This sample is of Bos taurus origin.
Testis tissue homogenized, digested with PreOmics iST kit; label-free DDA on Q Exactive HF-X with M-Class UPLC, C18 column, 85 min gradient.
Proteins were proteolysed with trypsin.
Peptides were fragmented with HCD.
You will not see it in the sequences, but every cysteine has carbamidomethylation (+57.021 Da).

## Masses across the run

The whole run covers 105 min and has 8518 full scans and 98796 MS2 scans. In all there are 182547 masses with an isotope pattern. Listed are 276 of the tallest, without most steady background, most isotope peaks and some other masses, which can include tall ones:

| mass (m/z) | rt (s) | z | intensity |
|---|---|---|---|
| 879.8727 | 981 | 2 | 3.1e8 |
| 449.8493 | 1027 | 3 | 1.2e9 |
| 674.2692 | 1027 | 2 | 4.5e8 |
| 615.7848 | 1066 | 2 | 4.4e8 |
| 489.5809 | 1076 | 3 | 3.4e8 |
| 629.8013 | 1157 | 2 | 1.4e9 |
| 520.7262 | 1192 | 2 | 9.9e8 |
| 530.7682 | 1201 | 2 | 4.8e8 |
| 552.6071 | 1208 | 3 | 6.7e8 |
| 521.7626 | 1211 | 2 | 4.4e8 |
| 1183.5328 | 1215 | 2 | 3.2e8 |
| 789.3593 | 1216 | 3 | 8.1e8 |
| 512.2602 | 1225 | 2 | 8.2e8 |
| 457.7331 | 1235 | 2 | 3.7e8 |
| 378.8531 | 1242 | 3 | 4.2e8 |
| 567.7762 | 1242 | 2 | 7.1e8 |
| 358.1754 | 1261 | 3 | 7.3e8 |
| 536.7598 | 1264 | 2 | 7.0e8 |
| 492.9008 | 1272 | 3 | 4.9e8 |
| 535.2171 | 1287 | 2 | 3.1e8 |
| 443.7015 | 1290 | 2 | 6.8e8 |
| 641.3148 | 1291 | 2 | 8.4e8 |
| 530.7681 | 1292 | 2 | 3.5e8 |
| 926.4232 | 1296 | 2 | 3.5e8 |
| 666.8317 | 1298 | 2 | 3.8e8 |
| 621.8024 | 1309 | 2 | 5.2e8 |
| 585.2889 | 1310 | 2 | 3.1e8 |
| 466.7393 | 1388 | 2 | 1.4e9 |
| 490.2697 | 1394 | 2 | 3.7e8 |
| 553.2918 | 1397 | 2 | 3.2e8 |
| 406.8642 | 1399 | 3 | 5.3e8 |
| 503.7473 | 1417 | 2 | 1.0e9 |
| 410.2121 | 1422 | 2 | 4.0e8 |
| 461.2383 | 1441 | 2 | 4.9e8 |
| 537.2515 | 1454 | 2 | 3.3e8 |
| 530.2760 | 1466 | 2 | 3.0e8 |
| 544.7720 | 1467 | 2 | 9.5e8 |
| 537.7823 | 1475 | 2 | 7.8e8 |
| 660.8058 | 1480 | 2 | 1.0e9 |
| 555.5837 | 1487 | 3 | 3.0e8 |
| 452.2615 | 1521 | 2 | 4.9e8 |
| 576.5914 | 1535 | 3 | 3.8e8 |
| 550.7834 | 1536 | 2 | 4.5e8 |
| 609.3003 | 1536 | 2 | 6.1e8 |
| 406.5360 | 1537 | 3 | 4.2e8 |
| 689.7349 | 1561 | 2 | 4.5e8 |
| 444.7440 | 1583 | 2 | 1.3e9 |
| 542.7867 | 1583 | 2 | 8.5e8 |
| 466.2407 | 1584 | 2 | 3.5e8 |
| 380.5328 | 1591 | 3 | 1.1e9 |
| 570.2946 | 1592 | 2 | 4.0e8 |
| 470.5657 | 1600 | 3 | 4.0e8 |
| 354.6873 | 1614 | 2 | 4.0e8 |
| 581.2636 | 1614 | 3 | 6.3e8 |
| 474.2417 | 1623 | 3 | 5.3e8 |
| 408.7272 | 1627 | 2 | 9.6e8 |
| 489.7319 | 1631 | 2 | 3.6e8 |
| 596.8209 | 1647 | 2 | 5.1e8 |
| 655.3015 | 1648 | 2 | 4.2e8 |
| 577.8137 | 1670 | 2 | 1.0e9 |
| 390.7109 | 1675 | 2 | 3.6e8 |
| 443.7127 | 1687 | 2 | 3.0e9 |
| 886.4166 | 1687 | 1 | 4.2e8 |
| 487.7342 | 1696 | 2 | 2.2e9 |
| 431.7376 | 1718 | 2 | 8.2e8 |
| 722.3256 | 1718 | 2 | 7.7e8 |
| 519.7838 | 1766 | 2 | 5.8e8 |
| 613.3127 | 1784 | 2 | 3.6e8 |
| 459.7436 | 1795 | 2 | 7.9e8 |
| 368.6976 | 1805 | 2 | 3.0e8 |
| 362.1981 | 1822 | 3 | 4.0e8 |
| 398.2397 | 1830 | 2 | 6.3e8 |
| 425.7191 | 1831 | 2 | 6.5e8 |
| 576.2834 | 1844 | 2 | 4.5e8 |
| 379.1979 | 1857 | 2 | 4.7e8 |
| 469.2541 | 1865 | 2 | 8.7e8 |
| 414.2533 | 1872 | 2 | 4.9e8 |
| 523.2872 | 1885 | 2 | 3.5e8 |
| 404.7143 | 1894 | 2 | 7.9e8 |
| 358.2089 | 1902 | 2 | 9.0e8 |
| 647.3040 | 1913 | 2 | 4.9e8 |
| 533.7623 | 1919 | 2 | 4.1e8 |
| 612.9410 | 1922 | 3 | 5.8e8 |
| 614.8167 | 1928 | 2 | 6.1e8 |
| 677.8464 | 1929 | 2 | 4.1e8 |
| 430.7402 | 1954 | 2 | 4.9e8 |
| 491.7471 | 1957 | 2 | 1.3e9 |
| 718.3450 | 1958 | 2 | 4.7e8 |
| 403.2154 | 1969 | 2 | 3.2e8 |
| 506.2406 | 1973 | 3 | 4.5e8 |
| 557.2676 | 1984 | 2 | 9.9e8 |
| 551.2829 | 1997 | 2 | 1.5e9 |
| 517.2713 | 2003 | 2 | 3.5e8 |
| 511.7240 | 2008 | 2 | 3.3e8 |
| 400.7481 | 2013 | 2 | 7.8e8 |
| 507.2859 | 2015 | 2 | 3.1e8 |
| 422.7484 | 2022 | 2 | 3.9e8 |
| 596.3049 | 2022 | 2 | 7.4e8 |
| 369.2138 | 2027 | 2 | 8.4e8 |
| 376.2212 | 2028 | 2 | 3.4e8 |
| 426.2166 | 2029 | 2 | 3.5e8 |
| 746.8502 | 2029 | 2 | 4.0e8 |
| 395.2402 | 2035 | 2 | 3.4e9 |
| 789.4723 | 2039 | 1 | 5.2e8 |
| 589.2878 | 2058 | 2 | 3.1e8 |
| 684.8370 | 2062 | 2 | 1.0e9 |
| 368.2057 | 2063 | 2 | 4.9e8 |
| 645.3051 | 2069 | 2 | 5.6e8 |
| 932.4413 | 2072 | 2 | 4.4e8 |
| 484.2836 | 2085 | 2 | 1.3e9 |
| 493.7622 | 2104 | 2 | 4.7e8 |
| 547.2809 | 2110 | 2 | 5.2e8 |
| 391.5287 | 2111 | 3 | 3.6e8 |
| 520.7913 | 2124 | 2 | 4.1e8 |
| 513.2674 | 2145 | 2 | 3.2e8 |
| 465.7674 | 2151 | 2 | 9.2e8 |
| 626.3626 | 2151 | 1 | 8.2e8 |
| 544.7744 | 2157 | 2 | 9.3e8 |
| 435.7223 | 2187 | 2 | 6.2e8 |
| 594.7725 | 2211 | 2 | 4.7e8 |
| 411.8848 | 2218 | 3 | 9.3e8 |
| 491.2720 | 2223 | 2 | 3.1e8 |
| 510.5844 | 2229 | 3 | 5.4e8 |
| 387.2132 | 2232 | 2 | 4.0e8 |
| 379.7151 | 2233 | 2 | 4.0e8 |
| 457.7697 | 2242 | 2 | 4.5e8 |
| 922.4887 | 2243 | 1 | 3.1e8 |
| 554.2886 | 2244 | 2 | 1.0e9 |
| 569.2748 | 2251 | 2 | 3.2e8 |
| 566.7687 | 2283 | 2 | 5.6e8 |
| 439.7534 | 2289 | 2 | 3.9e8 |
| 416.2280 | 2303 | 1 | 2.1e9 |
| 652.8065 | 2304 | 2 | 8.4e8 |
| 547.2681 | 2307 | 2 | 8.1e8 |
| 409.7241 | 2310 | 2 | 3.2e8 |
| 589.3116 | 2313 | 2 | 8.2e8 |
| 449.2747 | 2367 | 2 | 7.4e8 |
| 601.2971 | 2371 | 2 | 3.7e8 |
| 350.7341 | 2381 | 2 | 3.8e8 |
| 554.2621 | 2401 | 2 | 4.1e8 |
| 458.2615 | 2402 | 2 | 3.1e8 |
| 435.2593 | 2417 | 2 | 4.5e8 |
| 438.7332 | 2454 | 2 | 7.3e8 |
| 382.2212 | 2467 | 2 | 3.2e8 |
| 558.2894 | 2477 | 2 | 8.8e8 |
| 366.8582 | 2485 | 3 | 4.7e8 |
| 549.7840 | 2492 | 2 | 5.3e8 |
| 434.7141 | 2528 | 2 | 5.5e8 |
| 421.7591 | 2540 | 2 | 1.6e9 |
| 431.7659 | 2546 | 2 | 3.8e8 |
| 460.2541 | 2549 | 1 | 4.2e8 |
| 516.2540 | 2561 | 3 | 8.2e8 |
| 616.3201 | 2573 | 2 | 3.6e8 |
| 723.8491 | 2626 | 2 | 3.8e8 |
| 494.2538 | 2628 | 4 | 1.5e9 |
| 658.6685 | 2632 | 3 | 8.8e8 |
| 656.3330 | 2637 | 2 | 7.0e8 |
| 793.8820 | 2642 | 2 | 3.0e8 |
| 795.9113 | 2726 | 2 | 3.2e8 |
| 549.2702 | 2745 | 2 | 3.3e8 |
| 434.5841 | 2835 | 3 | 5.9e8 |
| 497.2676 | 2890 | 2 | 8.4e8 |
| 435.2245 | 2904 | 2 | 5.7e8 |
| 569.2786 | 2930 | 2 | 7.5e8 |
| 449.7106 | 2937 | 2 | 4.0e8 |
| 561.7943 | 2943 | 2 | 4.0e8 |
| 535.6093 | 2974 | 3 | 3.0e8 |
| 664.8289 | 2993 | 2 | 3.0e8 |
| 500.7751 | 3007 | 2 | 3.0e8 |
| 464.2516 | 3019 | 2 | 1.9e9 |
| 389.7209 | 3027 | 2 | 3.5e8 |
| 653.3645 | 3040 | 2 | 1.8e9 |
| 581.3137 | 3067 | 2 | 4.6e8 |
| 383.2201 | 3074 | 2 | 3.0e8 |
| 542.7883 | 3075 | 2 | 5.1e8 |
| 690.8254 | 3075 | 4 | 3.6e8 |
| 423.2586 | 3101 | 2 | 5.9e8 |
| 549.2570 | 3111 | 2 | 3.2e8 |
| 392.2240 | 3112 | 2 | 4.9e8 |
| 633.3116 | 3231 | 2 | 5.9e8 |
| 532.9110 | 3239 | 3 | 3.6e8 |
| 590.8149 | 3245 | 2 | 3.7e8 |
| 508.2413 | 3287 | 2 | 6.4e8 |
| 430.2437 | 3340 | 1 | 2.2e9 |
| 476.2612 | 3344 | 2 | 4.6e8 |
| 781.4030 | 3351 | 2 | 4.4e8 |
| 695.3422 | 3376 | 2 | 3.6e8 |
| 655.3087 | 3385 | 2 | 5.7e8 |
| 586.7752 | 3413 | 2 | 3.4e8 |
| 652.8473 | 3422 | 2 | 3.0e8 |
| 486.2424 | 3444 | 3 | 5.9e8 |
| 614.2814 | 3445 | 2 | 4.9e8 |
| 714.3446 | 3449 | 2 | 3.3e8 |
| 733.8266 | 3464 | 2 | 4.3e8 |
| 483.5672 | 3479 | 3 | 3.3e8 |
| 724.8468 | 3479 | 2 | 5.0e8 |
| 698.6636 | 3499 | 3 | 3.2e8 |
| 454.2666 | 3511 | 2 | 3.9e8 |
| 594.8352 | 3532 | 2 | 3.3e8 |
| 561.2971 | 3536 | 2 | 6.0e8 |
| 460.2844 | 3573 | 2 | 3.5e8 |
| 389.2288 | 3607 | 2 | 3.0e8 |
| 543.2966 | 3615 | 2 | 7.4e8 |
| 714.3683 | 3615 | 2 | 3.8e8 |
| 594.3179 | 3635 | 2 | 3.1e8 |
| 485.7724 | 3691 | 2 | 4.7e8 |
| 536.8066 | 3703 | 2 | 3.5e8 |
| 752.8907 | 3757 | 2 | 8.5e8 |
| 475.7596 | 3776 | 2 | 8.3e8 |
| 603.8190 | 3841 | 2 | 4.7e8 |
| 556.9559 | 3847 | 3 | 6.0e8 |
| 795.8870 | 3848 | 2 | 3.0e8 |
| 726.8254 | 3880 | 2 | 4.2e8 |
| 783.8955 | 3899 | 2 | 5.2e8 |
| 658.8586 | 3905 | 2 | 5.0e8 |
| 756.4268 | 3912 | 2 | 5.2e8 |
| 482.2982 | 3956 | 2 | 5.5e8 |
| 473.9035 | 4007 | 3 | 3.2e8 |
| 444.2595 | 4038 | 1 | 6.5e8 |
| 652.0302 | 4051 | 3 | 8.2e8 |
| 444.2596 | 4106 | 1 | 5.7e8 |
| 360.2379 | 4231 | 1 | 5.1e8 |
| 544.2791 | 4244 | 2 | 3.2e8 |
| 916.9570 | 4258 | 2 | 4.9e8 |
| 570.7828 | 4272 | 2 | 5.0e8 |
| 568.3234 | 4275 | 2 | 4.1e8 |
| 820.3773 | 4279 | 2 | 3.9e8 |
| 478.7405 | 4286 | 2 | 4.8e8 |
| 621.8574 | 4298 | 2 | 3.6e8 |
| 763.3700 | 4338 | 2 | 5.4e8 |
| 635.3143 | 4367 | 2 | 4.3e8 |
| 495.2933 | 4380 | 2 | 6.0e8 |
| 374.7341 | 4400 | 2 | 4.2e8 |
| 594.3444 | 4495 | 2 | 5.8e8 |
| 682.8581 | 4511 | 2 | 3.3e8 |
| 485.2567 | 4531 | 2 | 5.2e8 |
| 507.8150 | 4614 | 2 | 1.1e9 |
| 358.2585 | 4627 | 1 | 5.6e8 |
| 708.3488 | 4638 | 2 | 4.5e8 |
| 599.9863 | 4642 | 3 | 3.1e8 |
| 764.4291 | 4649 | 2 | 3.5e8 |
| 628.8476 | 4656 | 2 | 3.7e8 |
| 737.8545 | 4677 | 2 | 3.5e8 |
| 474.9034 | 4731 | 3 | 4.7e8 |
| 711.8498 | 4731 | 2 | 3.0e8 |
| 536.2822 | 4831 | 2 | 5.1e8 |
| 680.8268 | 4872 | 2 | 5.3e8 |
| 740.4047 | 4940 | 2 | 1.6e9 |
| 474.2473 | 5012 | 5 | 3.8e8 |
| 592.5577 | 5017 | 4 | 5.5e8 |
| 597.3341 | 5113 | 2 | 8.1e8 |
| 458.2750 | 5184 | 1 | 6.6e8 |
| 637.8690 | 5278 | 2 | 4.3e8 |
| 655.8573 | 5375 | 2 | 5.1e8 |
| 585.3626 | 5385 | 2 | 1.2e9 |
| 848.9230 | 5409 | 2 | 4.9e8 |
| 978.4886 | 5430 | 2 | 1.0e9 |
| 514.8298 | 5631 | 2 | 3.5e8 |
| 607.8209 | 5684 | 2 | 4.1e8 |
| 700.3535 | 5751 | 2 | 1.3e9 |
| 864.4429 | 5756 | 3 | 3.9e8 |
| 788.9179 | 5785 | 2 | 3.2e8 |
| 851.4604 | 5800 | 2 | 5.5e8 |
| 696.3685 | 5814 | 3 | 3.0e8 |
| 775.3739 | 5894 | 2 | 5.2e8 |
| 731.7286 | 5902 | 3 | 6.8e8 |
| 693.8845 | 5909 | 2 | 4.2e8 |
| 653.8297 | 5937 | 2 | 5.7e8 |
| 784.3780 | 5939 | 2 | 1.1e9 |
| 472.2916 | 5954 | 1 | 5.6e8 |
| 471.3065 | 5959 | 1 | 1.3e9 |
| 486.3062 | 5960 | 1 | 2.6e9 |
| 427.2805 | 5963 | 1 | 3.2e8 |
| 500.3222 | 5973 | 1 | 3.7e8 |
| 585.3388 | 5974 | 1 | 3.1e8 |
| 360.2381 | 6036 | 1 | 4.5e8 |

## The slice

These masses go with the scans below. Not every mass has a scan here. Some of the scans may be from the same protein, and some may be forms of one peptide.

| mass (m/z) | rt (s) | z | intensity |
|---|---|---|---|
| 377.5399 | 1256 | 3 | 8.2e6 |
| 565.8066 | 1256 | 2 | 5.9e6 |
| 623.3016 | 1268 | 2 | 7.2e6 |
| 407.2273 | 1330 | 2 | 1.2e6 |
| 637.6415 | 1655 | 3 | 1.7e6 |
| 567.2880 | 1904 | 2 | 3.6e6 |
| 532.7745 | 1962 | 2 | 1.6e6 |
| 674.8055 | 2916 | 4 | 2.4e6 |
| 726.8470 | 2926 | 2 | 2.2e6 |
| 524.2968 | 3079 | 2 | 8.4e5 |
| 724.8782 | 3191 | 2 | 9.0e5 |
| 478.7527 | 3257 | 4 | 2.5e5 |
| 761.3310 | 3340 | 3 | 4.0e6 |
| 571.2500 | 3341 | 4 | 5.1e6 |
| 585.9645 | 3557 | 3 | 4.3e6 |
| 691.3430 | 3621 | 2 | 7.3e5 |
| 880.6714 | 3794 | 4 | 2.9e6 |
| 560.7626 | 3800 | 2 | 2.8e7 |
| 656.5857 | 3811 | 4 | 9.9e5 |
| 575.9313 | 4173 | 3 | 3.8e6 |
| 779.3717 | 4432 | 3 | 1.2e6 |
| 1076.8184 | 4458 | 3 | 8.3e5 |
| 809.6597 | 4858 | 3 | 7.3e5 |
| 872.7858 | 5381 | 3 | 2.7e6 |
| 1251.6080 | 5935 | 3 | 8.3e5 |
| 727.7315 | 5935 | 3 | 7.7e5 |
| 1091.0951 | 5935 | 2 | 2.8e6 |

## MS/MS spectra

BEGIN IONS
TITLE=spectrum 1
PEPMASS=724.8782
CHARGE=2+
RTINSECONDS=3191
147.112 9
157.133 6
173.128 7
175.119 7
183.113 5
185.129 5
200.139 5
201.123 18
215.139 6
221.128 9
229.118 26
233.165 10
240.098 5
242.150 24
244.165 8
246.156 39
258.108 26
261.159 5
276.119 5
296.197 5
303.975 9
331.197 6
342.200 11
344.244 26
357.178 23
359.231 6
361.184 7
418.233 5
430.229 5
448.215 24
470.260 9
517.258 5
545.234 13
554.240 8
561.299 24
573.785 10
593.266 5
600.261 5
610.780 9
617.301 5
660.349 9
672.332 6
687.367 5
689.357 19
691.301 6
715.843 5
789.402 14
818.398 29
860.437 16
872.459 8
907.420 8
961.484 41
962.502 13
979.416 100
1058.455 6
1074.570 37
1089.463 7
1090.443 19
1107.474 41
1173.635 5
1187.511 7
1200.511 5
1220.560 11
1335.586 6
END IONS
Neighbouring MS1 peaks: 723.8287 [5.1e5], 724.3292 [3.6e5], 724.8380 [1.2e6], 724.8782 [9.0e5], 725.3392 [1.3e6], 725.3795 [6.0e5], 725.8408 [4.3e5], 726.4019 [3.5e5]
Proposed sequence: SSTVLTAEELSSPK
Est. probability: 0.99
Runners-up: none found
Ion assignments: [(961.484, "y9"), (1074.570, "y10"), (258.108, "b3-H2O"), (357.178, "b4-H2O"), (860.437, "y8"), (789.402, "b8"), (147.112, "y1"), (470.260, "b5-H2O"), (244.165, "y2"), (331.197, "y3"), (1173.635, "y11"), (276.119, "b3"), (418.233, "y4")]

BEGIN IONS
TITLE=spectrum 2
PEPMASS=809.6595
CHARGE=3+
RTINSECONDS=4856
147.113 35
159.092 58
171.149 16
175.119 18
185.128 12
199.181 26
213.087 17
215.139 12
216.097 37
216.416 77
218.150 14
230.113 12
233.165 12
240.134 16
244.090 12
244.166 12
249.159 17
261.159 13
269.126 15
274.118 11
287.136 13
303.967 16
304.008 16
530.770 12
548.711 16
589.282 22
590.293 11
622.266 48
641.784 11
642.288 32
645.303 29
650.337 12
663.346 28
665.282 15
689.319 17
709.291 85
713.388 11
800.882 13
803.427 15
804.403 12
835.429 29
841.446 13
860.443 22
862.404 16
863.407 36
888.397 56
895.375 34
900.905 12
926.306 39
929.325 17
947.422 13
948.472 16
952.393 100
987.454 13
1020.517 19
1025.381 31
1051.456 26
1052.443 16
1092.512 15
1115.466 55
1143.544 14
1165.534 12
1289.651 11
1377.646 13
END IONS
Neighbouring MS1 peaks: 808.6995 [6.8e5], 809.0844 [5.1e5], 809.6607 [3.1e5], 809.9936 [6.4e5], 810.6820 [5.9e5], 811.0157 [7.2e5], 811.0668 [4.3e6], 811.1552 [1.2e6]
Proposed sequence: unknown

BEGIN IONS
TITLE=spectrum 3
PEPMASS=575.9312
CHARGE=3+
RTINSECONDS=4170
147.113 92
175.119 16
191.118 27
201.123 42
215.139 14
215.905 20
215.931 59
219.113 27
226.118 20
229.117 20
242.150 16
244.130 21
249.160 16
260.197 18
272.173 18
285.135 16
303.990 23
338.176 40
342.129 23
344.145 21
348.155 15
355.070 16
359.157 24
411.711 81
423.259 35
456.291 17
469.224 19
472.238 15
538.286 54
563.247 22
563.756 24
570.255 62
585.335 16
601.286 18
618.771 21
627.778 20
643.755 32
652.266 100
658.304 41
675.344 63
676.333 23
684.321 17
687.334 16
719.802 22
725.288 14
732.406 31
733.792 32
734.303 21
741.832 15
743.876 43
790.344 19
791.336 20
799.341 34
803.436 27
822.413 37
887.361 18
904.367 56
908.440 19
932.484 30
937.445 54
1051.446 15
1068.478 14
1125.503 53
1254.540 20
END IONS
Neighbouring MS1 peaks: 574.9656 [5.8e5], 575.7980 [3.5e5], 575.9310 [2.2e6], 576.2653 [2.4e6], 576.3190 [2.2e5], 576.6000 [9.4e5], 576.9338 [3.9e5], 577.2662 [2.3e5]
Proposed sequence: KDDLEGMDFHDYLK
Est. probability: 0.99
Runners-up: none found
Ion assignments: [(652.266, "b11²⁺"), (147.113, "y1"), (411.711, "y6²⁺"), (675.344, "y5"), (570.255, "precursor-NH3³⁺"), (904.367, "b8"), (538.286, "y4"), (937.445, "y7"), (1125.503, "y9"), (201.123, "int(DL-CO)"), (658.304, "b6"), (338.176, "y5²⁺"), (822.413, "y6"), (423.259, "y3"), (799.341, "y13²⁺"), (643.755, "b11-NH3²⁺"), (733.792, "b12²⁺"), (359.157, "b3"), (342.129, "b3-NH3"), (563.247, "y9²⁺"), (244.130, "b2"), (344.145, "int(DDL)"), (618.771, "y10-H2O²⁺"), (1254.540, "y10"), (229.117, "int(DL)"), (627.778, "y10²⁺"), (226.118, "b2-H2O"), (469.224, "y7²⁺"), (790.344, "b13²⁺"), (601.286, "b5"), (260.197, "y2"), (684.321, "y11²⁺"), (285.135, "int(FH)"), (472.238, "b4"), (741.832, "y12²⁺"), (1051.446, "b9"), (725.288, "b12-NH3²⁺"), (1068.478, "y8")]

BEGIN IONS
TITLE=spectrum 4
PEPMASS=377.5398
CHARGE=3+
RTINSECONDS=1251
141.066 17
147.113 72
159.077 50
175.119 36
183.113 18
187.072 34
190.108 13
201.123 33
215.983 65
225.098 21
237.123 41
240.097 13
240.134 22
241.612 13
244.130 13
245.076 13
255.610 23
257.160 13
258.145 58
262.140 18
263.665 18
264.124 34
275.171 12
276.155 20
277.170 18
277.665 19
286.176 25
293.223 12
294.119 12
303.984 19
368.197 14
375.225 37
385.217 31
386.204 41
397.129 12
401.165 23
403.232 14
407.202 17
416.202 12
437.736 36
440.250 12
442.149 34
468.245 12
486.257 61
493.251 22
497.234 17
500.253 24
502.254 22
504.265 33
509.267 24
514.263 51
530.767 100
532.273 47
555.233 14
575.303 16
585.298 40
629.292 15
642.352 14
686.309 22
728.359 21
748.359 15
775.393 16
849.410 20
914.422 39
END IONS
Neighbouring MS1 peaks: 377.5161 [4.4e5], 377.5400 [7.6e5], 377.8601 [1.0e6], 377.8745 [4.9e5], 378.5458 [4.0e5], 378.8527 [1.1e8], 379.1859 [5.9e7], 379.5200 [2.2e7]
Proposed sequence: LKDELEQQK
Est. probability: 0.99
Runners-up: none found
Ion assignments: [(147.113, "y1"), (486.257, "b4"), (258.145, "y2-NH3"), (514.263, "y4-H2O"), (532.273, "y4"), (386.204, "y3-NH3"), (385.217, "y3-H2O"), (509.267, "y8²⁺"), (403.232, "y3"), (257.160, "y2-H2O"), (468.245, "b4-H2O"), (275.171, "y2")]

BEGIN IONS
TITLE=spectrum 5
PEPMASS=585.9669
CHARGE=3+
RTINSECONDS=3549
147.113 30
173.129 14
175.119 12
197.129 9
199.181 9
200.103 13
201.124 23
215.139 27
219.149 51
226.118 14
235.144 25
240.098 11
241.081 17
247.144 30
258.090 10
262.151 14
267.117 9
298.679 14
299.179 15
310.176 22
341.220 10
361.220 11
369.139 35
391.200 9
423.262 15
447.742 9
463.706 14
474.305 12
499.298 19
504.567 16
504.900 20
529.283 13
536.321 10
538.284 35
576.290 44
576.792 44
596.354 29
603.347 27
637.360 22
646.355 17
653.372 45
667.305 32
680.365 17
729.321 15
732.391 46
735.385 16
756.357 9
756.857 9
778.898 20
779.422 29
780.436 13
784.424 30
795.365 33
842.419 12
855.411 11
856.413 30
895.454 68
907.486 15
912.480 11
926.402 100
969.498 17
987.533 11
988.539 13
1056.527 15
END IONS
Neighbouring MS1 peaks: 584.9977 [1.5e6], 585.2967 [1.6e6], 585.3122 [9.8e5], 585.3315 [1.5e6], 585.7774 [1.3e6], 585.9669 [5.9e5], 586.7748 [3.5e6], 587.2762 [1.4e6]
Proposed sequence: none found
A peptide near this m/z would explain some peaks: LTIHAPPQELGPPVQR (3+, m/z 585.00): y1 175.119, b2 215.139, y4 499.298, b5 536.321, y5 596.354, y6 653.372, b9 987.533

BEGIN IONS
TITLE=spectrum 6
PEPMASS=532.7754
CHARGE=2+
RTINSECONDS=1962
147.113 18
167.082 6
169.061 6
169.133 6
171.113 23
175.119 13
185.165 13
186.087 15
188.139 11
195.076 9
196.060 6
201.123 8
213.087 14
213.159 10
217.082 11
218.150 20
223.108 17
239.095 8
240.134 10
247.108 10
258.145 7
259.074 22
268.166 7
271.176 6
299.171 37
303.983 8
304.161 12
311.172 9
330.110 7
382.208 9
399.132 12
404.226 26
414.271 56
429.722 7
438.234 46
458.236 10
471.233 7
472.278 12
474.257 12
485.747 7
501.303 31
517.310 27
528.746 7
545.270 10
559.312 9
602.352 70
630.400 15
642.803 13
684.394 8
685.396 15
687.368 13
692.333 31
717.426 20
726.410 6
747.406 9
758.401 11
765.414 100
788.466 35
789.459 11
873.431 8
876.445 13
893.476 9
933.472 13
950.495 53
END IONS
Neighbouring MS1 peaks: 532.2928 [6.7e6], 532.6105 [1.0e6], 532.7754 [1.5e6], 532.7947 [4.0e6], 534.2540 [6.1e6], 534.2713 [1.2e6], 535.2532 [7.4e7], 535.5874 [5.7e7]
Proposed sequence: EM[Oxidation]ASLITQR
Est. probability: 0.99
Runners-up: none found
Ion assignments: [(788.466, "y7"), (517.310, "y4"), (404.226, "y3"), (259.074, "b2-H2O"), (717.426, "y6"), (630.400, "y5"), (213.087, "b2-CH4SO"), (175.119, "y1"), (330.110, "b3-H2O")]
Probably mixed in: LGQYTSPVAK (2+, m/z 532.29): y1 147.113, b2 171.113, y2 218.150, b3 299.171, y4 414.271, y5 501.303, y6 602.352, y7 765.414, y8 893.476, y9 950.495

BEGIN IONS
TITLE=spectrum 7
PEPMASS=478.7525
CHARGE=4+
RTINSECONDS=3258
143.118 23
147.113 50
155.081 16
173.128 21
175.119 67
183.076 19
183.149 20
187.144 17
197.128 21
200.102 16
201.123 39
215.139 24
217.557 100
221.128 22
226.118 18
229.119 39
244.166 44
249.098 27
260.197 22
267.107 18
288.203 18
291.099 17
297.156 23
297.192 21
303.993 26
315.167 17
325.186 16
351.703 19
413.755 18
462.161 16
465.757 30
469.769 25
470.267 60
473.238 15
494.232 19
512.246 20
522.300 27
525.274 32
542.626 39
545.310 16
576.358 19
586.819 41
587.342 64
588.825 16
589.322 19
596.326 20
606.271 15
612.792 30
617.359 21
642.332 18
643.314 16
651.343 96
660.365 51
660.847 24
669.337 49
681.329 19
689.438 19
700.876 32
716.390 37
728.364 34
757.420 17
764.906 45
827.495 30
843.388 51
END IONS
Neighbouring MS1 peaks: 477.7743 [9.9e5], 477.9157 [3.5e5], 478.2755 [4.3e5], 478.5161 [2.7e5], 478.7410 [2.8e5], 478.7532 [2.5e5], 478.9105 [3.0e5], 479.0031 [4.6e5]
Proposed sequence: AQSPGAVEEILDRENKR
Est. probability: 0.99
Runners-up: none found
Ion assignments: [(651.343, "y10²⁺"), (175.119, "y1"), (764.906, "y13²⁺"), (586.819, "y9²⁺"), (542.626, "y14³⁺"), (700.876, "y11²⁺"), (465.757, "y7²⁺"), (522.300, "y8²⁺"), (512.246, "b6"), (351.703, "y5²⁺"), (183.076, "b2-NH3"), (494.232, "b6-H2O"), (642.332, "y10-H2O²⁺"), (226.118, "int(PGA)"), (200.102, "b2"), (325.186, "int(PGAV)")]

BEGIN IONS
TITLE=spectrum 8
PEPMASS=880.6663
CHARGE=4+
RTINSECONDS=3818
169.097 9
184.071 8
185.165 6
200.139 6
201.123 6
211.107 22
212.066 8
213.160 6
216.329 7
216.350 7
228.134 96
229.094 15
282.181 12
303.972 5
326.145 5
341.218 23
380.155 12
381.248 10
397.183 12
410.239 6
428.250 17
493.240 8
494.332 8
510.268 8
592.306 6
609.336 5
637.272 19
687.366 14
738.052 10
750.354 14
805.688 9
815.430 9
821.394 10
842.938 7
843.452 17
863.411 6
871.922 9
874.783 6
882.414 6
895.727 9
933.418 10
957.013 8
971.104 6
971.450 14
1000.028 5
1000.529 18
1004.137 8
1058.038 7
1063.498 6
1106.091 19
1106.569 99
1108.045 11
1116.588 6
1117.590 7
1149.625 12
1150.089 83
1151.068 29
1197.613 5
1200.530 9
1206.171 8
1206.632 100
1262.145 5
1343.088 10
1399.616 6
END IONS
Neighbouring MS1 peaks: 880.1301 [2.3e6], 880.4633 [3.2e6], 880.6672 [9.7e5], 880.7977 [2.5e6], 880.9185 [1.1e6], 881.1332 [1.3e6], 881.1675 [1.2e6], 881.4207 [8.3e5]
Proposed sequence: NNPAIVIIGNNGQIHYDHQN[Deamidated]DGANQALSSCQR
Est. probability: 0.35
Runners-up: NNPAIVIIGNN[Deamidated]GQIHYDHQNDGANQALSSCQR 0.25; NNPAIVIIGNNGQIHYDHQ[Deamidated]NDGANQALSSCQR 0.10; NNPAIVIIGNNGQ[Deamidated]IHYDHQNDGANQALSSCQR 0.10
Same sequence; the site is what is uncertain.
Ion assignments (first sequence): [(637.272, "y5"), (229.094, "b2"), (750.354, "y6"), (397.183, "b4"), (380.155, "b4-NH3"), (933.418, "y25³⁺"), (821.394, "y7"), (1343.088, "y24²⁺"), (1200.530, "y21²⁺"), (895.727, "y24³⁺"), (212.066, "b2-NH3"), (493.240, "b5-NH3"), (510.268, "b5"), (1004.137, "y27³⁺"), (1399.616, "y25²⁺"), (592.306, "b6-NH3"), (1063.498, "y9"), (971.104, "y26³⁺"), (326.145, "b3"), (609.336, "b6")]

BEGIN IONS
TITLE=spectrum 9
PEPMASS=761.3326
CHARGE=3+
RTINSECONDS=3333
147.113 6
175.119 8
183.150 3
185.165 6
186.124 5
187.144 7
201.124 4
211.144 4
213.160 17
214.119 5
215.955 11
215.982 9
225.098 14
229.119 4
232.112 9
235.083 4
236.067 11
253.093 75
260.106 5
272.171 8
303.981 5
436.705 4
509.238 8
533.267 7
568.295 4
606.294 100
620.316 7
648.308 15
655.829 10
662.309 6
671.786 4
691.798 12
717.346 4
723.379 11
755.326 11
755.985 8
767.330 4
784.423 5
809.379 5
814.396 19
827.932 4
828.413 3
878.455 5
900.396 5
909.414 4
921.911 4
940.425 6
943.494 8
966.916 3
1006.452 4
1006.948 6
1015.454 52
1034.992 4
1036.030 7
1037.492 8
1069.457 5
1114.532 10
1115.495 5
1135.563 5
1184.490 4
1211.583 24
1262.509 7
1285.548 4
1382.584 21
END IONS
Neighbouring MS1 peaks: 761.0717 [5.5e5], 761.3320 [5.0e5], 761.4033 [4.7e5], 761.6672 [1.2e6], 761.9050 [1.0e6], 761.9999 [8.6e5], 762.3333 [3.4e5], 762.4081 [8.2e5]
Proposed sequence: DHPDLQGHPTDEMFESVGDR
Est. probability: 0.99
Runners-up: none found
Ion assignments: [(253.093, "b2"), (1015.454, "y18²⁺"), (1382.584, "y12"), (648.308, "int(PDLQGH)"), (225.098, "a2"), (691.798, "y12²⁺"), (755.326, "precursor-H2O³⁺"), (175.119, "y1"), (533.267, "y5"), (1006.948, "y18-NH3²⁺"), (662.309, "y6"), (940.425, "y8"), (809.379, "y7"), (900.396, "b8"), (1069.457, "y9"), (909.414, "y16²⁺"), (1184.490, "y10"), (1285.548, "y11"), (235.083, "b2-H2O"), (671.786, "b12²⁺"), (1006.452, "y18-H2O²⁺"), (966.916, "y17²⁺")]

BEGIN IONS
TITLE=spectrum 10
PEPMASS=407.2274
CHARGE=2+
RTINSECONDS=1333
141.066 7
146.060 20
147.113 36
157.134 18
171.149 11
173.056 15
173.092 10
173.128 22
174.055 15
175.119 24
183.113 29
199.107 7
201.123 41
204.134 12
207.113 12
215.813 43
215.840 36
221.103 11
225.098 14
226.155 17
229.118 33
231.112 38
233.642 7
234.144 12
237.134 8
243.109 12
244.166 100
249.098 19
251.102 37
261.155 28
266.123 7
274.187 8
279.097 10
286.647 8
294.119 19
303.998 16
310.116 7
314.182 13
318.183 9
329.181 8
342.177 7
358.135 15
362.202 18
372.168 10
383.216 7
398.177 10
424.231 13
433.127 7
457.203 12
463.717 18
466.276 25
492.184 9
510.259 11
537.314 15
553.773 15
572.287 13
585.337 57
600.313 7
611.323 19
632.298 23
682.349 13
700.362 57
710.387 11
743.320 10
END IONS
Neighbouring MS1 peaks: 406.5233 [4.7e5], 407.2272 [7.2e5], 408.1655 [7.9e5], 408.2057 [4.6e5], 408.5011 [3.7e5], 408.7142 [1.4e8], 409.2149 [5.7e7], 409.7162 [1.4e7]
Proposed sequence: LDGGGAVPK
Est. probability: 0.95
Runners-up: none found
Ion assignments: [(244.166, "y2"), (700.362, "y8"), (585.337, "y7"), (201.123, "a2"), (147.113, "y1"), (229.118, "b2"), (226.155, "y2-H2O"), (682.349, "y8-H2O"), (243.109, "int(GGGA)")]

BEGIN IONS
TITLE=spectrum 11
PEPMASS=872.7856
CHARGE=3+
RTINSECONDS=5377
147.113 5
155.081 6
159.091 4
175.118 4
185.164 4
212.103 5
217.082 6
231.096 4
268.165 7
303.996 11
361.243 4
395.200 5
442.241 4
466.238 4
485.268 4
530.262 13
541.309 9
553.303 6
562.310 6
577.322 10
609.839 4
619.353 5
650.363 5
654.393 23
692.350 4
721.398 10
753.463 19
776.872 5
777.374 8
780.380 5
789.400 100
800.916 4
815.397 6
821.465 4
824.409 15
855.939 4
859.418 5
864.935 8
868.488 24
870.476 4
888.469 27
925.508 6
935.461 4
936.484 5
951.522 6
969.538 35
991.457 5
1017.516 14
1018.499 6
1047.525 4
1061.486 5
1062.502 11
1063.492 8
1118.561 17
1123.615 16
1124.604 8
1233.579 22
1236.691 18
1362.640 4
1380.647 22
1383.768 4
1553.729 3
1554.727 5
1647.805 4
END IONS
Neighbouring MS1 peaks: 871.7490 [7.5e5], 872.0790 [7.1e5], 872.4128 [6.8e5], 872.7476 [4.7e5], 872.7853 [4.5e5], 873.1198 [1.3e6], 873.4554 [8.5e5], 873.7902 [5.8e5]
Proposed sequence: GREVVIVDTPGLFDTEVPDSETLK
Est. probability: 0.99
Runners-up: none found
Ion assignments: [(789.400, "y7"), (969.538, "b9"), (888.469, "y8"), (868.488, "b8"), (654.393, "b6"), (1380.647, "y12"), (1233.579, "y11"), (753.463, "b7"), (1236.691, "b12"), (1118.561, "y10"), (1123.615, "b11"), (824.409, "y15²⁺"), (1017.516, "y9"), (530.262, "int(PGLFD)"), (577.322, "y5"), (541.309, "b5"), (864.935, "b16²⁺"), (268.165, "int(PGL)"), (217.082, "int(DT)"), (155.081, "int(PG)"), (815.397, "y15-H2O²⁺"), (951.522, "b9-H2O"), (553.303, "b11-H2O²⁺"), (562.310, "b11²⁺"), (147.113, "y1"), (395.200, "y7²⁺"), (692.350, "y6"), (1383.768, "b13"), (442.241, "b4"), (231.096, "int(TE)"), (361.243, "y3"), (855.939, "b16-H2O²⁺"), (609.839, "b12-H2O²⁺"), (485.268, "b9²⁺"), (1362.640, "y12-H2O"), (1647.805, "y15")]

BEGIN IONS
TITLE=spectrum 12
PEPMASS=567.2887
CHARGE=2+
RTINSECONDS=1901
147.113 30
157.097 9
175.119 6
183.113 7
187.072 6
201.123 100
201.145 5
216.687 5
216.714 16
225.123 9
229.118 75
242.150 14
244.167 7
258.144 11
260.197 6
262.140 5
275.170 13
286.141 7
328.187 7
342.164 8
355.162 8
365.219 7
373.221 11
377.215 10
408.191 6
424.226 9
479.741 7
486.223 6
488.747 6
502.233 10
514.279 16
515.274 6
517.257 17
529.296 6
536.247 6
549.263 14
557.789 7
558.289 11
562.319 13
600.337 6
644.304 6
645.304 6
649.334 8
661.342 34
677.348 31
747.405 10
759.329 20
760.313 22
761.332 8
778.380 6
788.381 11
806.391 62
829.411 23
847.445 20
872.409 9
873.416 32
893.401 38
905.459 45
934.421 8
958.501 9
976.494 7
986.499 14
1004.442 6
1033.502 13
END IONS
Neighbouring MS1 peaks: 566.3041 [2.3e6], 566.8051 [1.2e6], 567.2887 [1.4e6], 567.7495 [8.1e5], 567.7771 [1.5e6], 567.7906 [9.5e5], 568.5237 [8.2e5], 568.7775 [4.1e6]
Proposed sequence: DLVEDSTVQK
Est. probability: 0.99
Runners-up: none found
Ion assignments: [(201.123, "a2"), (229.118, "b2"), (806.391, "y7"), (905.459, "y8"), (677.348, "y6"), (147.113, "y1"), (562.319, "y5"), (275.170, "y2"), (258.144, "y2-NH3"), (788.381, "y7-H2O"), (558.289, "precursor-H2O²⁺"), (328.187, "b3")]

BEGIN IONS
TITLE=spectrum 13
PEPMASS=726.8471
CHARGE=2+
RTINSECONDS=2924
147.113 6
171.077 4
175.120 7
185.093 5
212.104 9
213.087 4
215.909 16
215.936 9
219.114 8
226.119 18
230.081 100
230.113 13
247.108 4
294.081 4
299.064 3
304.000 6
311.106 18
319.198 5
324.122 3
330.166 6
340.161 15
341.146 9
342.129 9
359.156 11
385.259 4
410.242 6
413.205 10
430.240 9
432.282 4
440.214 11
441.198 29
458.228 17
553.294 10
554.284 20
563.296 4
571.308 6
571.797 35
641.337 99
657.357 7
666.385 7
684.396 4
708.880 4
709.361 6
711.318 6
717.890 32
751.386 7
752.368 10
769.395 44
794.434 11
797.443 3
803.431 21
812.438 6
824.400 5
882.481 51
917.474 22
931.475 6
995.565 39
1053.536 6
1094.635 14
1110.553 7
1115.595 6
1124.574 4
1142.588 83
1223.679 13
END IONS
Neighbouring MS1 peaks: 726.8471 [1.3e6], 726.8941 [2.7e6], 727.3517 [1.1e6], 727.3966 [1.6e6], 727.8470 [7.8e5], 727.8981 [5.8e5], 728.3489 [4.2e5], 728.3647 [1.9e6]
Proposed sequence: no peptide assigned

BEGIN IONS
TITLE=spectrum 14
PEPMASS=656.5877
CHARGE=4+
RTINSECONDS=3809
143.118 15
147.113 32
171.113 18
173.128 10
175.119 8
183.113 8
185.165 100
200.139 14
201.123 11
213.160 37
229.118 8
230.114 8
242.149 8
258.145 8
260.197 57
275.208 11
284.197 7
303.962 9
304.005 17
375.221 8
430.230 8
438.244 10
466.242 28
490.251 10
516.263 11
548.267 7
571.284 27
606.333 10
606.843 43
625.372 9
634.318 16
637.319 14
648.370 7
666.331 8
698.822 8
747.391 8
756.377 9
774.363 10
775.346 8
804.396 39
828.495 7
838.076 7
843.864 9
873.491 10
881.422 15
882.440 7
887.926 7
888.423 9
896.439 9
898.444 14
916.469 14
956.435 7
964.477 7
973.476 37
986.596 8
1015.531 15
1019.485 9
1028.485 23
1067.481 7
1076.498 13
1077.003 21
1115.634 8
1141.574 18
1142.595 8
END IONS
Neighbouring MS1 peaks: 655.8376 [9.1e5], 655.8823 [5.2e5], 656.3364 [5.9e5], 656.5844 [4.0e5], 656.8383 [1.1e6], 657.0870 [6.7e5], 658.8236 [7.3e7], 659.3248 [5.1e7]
Proposed sequence: LVSGIAHPGPAAGVYETTQHFN[Deamidated]DIK
Est. probability: 0.90
Runners-up: none found
Ion assignments: [(185.165, "a2"), (260.197, "y2"), (804.396, "y23³⁺"), (213.160, "b2"), (973.476, "y18²⁺"), (147.113, "y1"), (171.113, "int(GI)"), (143.118, "int(GI-CO)"), (637.319, "y5"), (916.469, "b19-H2O²⁺"), (201.123, "int(DI-CO)"), (490.251, "y4"), (756.377, "y21³⁺"), (888.423, "y16-NH3²⁺+i"), (896.439, "y16²⁺"), (375.221, "y3"), (242.149, "int(GIA)"), (229.118, "int(DI)"), (258.145, "int(SGI)"), (698.822, "y11²⁺"), (230.114, "int(TQ)"), (887.926, "y16-NH3²⁺"), (964.477, "y18-H2O²⁺")]

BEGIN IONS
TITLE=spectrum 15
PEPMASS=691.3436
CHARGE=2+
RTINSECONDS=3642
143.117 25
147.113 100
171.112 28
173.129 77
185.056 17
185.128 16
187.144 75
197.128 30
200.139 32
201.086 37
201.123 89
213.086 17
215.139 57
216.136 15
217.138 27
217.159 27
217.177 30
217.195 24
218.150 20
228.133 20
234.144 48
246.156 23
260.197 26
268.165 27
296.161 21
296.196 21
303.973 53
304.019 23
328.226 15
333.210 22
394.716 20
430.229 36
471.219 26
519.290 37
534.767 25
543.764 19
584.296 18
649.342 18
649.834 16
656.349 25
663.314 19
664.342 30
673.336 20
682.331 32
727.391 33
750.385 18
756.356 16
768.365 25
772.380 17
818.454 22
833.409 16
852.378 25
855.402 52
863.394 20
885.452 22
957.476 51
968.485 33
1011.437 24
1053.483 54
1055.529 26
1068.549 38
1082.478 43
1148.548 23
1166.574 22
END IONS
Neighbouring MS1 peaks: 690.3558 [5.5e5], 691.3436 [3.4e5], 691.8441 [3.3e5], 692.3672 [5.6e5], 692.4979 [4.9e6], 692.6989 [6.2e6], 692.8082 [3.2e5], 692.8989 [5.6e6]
Proposed sequence: [Gln->pyro-Glu]-QLAETEAHWVSK
Est. probability: 0.99
Runners-up: none found
Ion assignments: [(147.113, "y1"), (957.476, "y8"), (234.144, "y2"), (519.290, "y4"), (727.391, "y6"), (682.331, "precursor-H2O²⁺"), (197.128, "a2"), (268.165, "a3"), (534.767, "y9-H2O²⁺"), (656.349, "y5"), (1148.548, "b10"), (333.210, "y3"), (296.161, "b3"), (863.394, "b8"), (543.764, "y9²⁺"), (216.136, "y2-H2O")]

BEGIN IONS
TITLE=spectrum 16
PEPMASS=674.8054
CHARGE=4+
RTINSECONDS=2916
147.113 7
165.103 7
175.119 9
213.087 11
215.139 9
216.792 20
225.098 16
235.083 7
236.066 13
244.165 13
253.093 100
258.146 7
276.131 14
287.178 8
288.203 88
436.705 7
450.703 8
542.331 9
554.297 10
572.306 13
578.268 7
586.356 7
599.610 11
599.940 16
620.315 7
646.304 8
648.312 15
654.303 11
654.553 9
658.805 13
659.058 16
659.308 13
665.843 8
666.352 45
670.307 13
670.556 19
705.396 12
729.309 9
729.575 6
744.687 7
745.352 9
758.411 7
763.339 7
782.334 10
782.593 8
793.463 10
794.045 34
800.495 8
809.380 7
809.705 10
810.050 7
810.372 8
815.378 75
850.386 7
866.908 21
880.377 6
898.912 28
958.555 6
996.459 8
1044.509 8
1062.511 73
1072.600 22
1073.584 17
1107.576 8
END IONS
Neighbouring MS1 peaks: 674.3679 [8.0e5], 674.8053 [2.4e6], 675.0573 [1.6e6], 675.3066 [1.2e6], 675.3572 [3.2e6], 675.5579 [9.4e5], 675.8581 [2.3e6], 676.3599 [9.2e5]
Against scan 9, this peptide measures about 414.22 Da heavier. Shared peaks include scan 9's b2 and y1. Moved by the same mass, divided by the ion's charge: scan 9's y12²⁺ to 898.912 (y15²⁺ here).
Proposed sequence: DHPDLQGHPTDEM[Oxidation]FESVGDRELR
Est. probability: 0.90
Runners-up: none found
Ion assignments: [(253.093, "b2"), (288.203, "y2"), (815.378, "y21³⁺"), (898.912, "y15²⁺"), (866.908, "y15-CH4SO²⁺"), (670.556, "precursor-NH3⁴⁺"), (659.058, "precursor-CH4SO⁴⁺+i"), (225.098, "a2"), (599.940, "y15³⁺+i"), (648.312, "int(PDLQGH)"), (670.307, "precursor-H2O⁴⁺"), (659.308, "precursor-CH4SO⁴⁺+2i"), (658.805, "precursor-CH4SO⁴⁺"), (599.610, "y15³⁺"), (175.119, "y1"), (287.178, "y4²⁺"), (450.703, "b8²⁺"), (850.386, "y14²⁺"), (744.687, "y19³⁺"), (763.339, "b7"), (235.083, "b2-H2O")]
Probably mixed in: FQNSATLTIQPK (2+, m/z 674.37): y1 147.113, y2 244.165, y5 586.356, y7 800.495, y9 958.555, y10 1072.600

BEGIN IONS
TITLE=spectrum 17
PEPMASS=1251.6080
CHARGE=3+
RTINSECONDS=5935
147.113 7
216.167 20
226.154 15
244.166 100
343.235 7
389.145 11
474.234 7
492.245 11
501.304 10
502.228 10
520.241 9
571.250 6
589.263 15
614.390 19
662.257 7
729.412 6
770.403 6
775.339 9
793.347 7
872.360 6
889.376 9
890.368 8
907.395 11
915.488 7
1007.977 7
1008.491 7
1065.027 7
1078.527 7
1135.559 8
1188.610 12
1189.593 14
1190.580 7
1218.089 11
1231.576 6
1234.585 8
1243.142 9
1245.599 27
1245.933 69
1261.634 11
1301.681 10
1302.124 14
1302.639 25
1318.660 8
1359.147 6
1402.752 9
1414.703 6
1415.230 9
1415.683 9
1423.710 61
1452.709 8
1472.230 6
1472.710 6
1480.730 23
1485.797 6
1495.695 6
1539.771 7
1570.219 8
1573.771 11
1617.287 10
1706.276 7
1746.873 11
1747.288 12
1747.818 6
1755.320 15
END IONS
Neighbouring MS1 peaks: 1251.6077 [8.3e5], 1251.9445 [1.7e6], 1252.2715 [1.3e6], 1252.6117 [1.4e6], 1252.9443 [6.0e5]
Proposed sequence: EGYGLSWNPNLSGHLLSASDDHTICLWDISAVPK
Est. probability: 0.99
Runners-up: none found
Ion assignments: [(244.166, "y2"), (1245.933, "precursor-NH3³⁺"), (1423.710, "y26²⁺"), (1245.599, "precursor-H2O³⁺"), (1480.730, "y27²⁺"), (614.390, "y6"), (1755.320, "b32²⁺"), (226.154, "y2-H2O"), (589.263, "b6-H2O"), (1189.593, "y21²⁺"), (1188.610, "y10"), (907.395, "b8"), (1261.634, "y23²⁺"), (389.145, "b4-H2O"), (1218.089, "y22²⁺"), (1573.771, "y28²⁺"), (492.245, "a5"), (1617.287, "y29²⁺"), (501.304, "y5"), (502.228, "b5-H2O"), (1301.681, "y11"), (775.339, "b7-H2O"), (889.376, "b8-H2O"), (1402.752, "y12"), (520.241, "b5"), (890.368, "b8-NH3"), (1570.219, "b28²⁺"), (915.488, "y8"), (343.235, "y3"), (147.113, "y1"), (1007.977, "y18²⁺"), (793.347, "b7"), (1414.703, "y26-H2O²⁺"), (1231.576, "b11"), (770.403, "y13²⁺"), (1472.230, "y27-NH3²⁺"), (729.412, "y7")]

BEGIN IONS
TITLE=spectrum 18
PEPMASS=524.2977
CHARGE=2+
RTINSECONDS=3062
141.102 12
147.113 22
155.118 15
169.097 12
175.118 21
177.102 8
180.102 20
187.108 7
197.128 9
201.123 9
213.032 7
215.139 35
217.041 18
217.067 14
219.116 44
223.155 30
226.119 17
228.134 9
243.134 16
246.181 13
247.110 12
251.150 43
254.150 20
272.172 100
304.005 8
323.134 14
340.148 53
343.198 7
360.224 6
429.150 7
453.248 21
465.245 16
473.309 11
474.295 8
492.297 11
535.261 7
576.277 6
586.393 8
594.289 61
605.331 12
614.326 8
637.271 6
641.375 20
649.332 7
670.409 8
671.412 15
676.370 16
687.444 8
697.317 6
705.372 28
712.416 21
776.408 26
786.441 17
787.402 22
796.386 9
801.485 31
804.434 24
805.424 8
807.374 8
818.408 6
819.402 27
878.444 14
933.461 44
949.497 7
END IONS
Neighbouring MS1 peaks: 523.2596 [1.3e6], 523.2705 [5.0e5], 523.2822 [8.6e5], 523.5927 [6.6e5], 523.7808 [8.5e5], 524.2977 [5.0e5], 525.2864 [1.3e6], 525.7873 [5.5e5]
Proposed sequence: M[Oxidation]VNTLLNVK
Est. probability: 0.90
Runners-up: none found
Ion assignments: [(219.116, "a2"), (801.485, "y7"), (147.113, "y1"), (246.181, "y2"), (247.110, "b2"), (492.297, "precursor-CH4SO²⁺"), (473.309, "y4"), (687.444, "y6"), (670.409, "y6-NH3"), (586.393, "y5"), (343.198, "y3-NH3"), (360.224, "y3")]
Probably mixed in: IEQAMDLVK (2+, m/z 523.78): b2 243.134, y4 474.295, y5 605.331, y6 676.370, y7 804.434

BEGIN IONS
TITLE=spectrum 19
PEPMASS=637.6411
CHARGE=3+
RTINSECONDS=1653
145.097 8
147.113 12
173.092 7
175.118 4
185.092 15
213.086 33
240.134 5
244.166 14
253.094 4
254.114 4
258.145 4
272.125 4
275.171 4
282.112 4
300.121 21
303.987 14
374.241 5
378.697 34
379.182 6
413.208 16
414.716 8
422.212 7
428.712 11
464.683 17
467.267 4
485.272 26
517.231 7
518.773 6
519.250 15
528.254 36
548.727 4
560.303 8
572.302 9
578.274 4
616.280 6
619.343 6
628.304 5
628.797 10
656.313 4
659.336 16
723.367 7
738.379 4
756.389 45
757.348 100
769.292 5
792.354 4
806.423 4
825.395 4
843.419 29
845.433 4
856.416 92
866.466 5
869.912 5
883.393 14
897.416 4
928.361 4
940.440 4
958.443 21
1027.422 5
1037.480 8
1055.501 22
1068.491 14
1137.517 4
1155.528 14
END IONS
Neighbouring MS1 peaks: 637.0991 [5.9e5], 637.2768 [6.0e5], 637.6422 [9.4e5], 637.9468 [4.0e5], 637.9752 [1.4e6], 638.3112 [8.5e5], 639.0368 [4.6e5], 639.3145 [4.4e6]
Proposed sequence: TASRPEDVPDSPSSPGSPK
Est. probability: 0.99
Runners-up: none found
Ion assignments: [(757.348, "b7"), (856.416, "b8"), (756.389, "y8"), (528.254, "y11²⁺"), (378.697, "y8²⁺"), (213.086, "int(PD)"), (843.419, "y9"), (485.272, "y5"), (1055.501, "y11"), (300.121, "int(PDS)"), (958.443, "y10"), (413.208, "y9-H2O²⁺"), (659.336, "y7"), (185.092, "int(SP)"), (519.250, "y11-H2O²⁺"), (1155.528, "b11"), (1068.491, "b10"), (244.166, "y2"), (147.113, "y1"), (428.712, "b8²⁺"), (572.302, "y6"), (145.097, "a2"), (422.212, "y9²⁺"), (173.092, "b2"), (379.182, "b7²⁺"), (869.912, "y17²⁺"), (272.125, "int(SPS)"), (940.440, "y10-H2O"), (738.379, "y8-H2O"), (254.114, "int(SPS-H2O)"), (1137.517, "b11-H2O")]

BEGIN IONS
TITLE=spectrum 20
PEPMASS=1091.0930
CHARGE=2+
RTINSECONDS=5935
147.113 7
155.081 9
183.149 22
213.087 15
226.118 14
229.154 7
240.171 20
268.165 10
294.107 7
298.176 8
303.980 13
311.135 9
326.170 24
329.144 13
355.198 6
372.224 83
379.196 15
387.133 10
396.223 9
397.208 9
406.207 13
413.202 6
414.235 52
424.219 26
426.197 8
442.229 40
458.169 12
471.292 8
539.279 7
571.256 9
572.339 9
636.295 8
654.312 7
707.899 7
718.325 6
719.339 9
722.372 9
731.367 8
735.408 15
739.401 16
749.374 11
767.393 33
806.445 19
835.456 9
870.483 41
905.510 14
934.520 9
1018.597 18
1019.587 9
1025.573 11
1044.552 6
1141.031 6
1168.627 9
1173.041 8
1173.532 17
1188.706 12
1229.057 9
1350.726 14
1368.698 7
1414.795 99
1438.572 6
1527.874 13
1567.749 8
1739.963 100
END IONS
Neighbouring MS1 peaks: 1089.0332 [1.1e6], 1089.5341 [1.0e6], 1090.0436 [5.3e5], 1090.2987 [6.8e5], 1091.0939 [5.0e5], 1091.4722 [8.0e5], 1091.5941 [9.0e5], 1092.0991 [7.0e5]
Proposed sequence: SSGPIPDLPEGIIVAYTVPQK
Est. probability: 0.99
Runners-up: none found
Ion assignments: [(1739.963, "y16"), (1414.795, "y13"), (372.224, "y3"), (414.235, "a5"), (870.483, "y16²⁺"), (442.229, "b5"), (767.393, "b8"), (424.219, "b5-H2O"), (326.170, "int(IPD)"), (806.445, "y7"), (1018.597, "y9"), (739.401, "a8"), (735.408, "y6"), (213.087, "int(PD)"), (905.510, "y8"), (226.118, "int(PQ)"), (329.144, "b4"), (1527.874, "y14"), (1188.706, "y11"), (749.374, "b8-H2O"), (268.165, "int(GPI)"), (397.208, "int(LPEG)"), (572.339, "y5"), (155.081, "int(GP)"), (311.135, "b4-H2O"), (471.292, "y4"), (298.176, "int(TVP)"), (636.295, "b7-H2O"), (707.899, "y13²⁺"), (654.312, "b7"), (147.113, "y1"), (539.279, "b6"), (355.198, "y3-NH3")]

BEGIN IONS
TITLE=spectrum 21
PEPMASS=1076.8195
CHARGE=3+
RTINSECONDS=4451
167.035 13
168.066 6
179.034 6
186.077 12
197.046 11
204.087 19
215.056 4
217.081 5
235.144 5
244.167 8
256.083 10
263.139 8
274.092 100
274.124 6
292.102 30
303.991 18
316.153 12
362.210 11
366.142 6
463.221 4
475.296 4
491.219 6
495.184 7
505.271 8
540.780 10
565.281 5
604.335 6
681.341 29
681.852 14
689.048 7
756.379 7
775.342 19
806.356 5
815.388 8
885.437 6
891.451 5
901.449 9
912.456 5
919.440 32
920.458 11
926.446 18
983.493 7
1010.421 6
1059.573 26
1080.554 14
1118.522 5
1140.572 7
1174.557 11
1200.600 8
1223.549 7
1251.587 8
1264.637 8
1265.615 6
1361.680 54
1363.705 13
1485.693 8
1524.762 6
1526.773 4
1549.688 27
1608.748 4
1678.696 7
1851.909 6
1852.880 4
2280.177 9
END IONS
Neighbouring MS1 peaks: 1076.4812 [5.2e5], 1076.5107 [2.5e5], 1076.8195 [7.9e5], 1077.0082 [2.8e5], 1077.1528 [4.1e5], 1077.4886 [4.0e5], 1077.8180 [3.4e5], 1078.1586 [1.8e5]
Proposed sequence: unknown

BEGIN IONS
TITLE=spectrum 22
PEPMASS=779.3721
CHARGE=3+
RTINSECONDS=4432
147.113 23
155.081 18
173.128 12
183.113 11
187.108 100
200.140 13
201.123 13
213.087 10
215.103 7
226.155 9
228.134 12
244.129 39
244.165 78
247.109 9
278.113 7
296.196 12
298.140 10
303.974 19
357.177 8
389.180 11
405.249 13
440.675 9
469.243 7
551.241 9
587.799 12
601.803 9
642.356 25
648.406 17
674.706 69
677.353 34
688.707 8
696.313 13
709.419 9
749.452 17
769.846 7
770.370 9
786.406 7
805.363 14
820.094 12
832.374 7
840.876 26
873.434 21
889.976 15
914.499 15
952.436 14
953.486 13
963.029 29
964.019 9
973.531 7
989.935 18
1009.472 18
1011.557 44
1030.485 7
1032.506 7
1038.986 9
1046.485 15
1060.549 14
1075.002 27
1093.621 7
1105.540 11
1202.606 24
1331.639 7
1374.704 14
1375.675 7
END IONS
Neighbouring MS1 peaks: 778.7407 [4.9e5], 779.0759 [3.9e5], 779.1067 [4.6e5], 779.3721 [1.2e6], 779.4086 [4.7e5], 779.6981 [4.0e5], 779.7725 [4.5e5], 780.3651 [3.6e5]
Proposed sequence: CGPVHYSPEGGIHFAAPSGGLGPA with an M+1 precursor
Est. probability: 0.90
Runners-up: none found
Ion assignments: [(187.108, "y2"), (244.129, "y3"), (1075.002, "b22²⁺"), (840.876, "b16²⁺"), (989.935, "b20²⁺"), (1046.485, "b21²⁺"), (805.363, "b15²⁺"), (952.436, "b19-H2O²⁺"), (696.313, "b13²⁺"), (228.134, "int(GGI)"), (551.241, "b5"), (357.177, "int(EGGI)"), (469.243, "int(PSGGLG)"), (769.846, "b14²⁺")]

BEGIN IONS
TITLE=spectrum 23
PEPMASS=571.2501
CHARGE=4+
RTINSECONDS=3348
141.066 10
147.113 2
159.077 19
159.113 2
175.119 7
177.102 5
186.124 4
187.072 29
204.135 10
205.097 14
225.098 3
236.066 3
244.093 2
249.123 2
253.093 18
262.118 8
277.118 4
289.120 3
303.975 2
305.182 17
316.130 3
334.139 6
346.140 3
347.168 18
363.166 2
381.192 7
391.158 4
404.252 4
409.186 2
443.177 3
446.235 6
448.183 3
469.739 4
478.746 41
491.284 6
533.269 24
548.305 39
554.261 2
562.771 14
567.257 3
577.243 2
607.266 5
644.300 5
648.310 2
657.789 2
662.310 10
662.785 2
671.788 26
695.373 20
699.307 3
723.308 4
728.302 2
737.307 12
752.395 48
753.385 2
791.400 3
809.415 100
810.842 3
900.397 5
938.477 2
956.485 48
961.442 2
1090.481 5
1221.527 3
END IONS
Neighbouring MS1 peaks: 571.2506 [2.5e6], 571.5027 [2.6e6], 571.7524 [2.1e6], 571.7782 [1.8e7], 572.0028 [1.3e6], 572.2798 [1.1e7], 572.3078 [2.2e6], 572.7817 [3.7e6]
The same neutral mass as scan 9, at another charge and at about the same time. Shared peaks include that scan's b2, b8, b12²⁺, y1, y5 and y6.
Proposed sequence: DHPDLQGHPTDEMFESVGDR
Est. probability: 0.99
Runners-up: none found
Ion assignments: [(671.788, "b12²⁺"), (533.269, "y5"), (253.093, "b2"), (347.168, "y3"), (737.307, "b13²⁺"), (662.310, "y6"), (175.119, "y1"), (446.235, "y4"), (644.300, "y6-H2O"), (900.397, "b8"), (607.266, "b11²⁺"), (810.842, "b14²⁺"), (443.177, "int(PTDE)"), (225.098, "a2"), (648.310, "int(PDLQGH)"), (662.785, "b12-H2O²⁺"), (728.302, "b13-H2O²⁺")]

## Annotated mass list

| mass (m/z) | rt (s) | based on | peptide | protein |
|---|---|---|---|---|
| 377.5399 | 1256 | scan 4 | LKDELEQQK | AIG1-type G domain-containing protein (A0A3Q1MAF9) |
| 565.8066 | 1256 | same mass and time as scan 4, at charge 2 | LKDELEQQK | AIG1-type G domain-containing protein (A0A3Q1MAF9) |
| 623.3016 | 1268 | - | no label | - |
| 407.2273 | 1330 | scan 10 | LDGGGAVPK | CARMIL1 |
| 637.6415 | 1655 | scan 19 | TASRPEDVPDSPSSPGSPK | CARMIL1 |
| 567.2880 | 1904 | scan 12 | DLVEDSTVQK | LARP4 |
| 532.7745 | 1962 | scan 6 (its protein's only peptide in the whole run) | EM[Oxidation]ASLITQR | TSR2 (rests on one peptide) |
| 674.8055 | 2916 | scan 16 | DHPDLQGHPTDEM[Oxidation]FESVGDRELR | LMAN1 |
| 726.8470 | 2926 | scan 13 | no label | - |
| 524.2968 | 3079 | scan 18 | M[Oxidation]VNTLLNVK | DTD2 |
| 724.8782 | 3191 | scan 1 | SSTVLTAEELSSPK | CARMIL1 |
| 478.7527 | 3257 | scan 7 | AQSPGAVEEILDRENKR | BET1L |
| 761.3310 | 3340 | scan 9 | DHPDLQGHPTDEMFESVGDR | LMAN1 |
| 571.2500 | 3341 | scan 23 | DHPDLQGHPTDEMFESVGDR | LMAN1 |
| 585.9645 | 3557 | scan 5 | no label | - |
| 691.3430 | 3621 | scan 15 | [Gln->pyro-Glu]-QLAETEAHWVSK | AIG1-type G domain-containing protein (A0A3Q1MAF9) |
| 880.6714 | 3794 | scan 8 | NNPAIVIIGNNGQIHYDHQN[Deamidated]DGANQALSSCQR (only a guess) | LMAN1, if the peptide is right |
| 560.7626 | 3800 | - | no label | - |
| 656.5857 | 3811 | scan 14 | LVSGIAHPGPAAGVYETTQHFN[Deamidated]DIK | LMAN1 |
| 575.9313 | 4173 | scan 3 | KDDLEGMDFHDYLK | AIG1-type G domain-containing protein (A0A3Q1MAF9) |
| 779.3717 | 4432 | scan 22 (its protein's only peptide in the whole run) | CGPVHYSPEGGIHFAAPSGGLGPA with an M+1 precursor | NME6 (rests on one peptide) |
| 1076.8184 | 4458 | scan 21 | no label | - |
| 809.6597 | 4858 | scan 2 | no label | - |
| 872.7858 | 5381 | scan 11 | GREVVIVDTPGLFDTEVPDSETLK | AIG1-type G domain-containing protein (A0A3Q1MAF9) |
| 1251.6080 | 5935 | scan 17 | EGYGLSWNPNLSGHLLSASDDHTICLWDISAVPK | RBBP4 |
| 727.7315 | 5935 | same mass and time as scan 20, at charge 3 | SSGPIPDLPEGIIVAYTVPQK | UBA5 |
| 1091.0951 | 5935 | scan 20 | SSGPIPDLPEGIIVAYTVPQK | UBA5 |

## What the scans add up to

- Scans 1, 10 and 19: 3 peptides of Capping protein regulator and myosin 1 linker 1 (CARMIL1, A0AAA9SUW9). These scans cover residues 1082-1095, 1207-1215 and 1276-1294 of its 1422 residues.
- Scans 3, 4, 11 and 15: 4 peptides of AIG1-type G domain-containing protein (LOC768255, A0A3Q1MAF9). These scans cover residues 70-93, 148-161, 258-266 and 274-285 of its 316 residues.
- Scans 9, 14, 16 and 23: 3 peptides of Lectin, mannose binding 1 (LMAN1, F1ME46). These scans cover residues 368-390 and 474-498 of its 568 residues. Scan 8 may belong here too.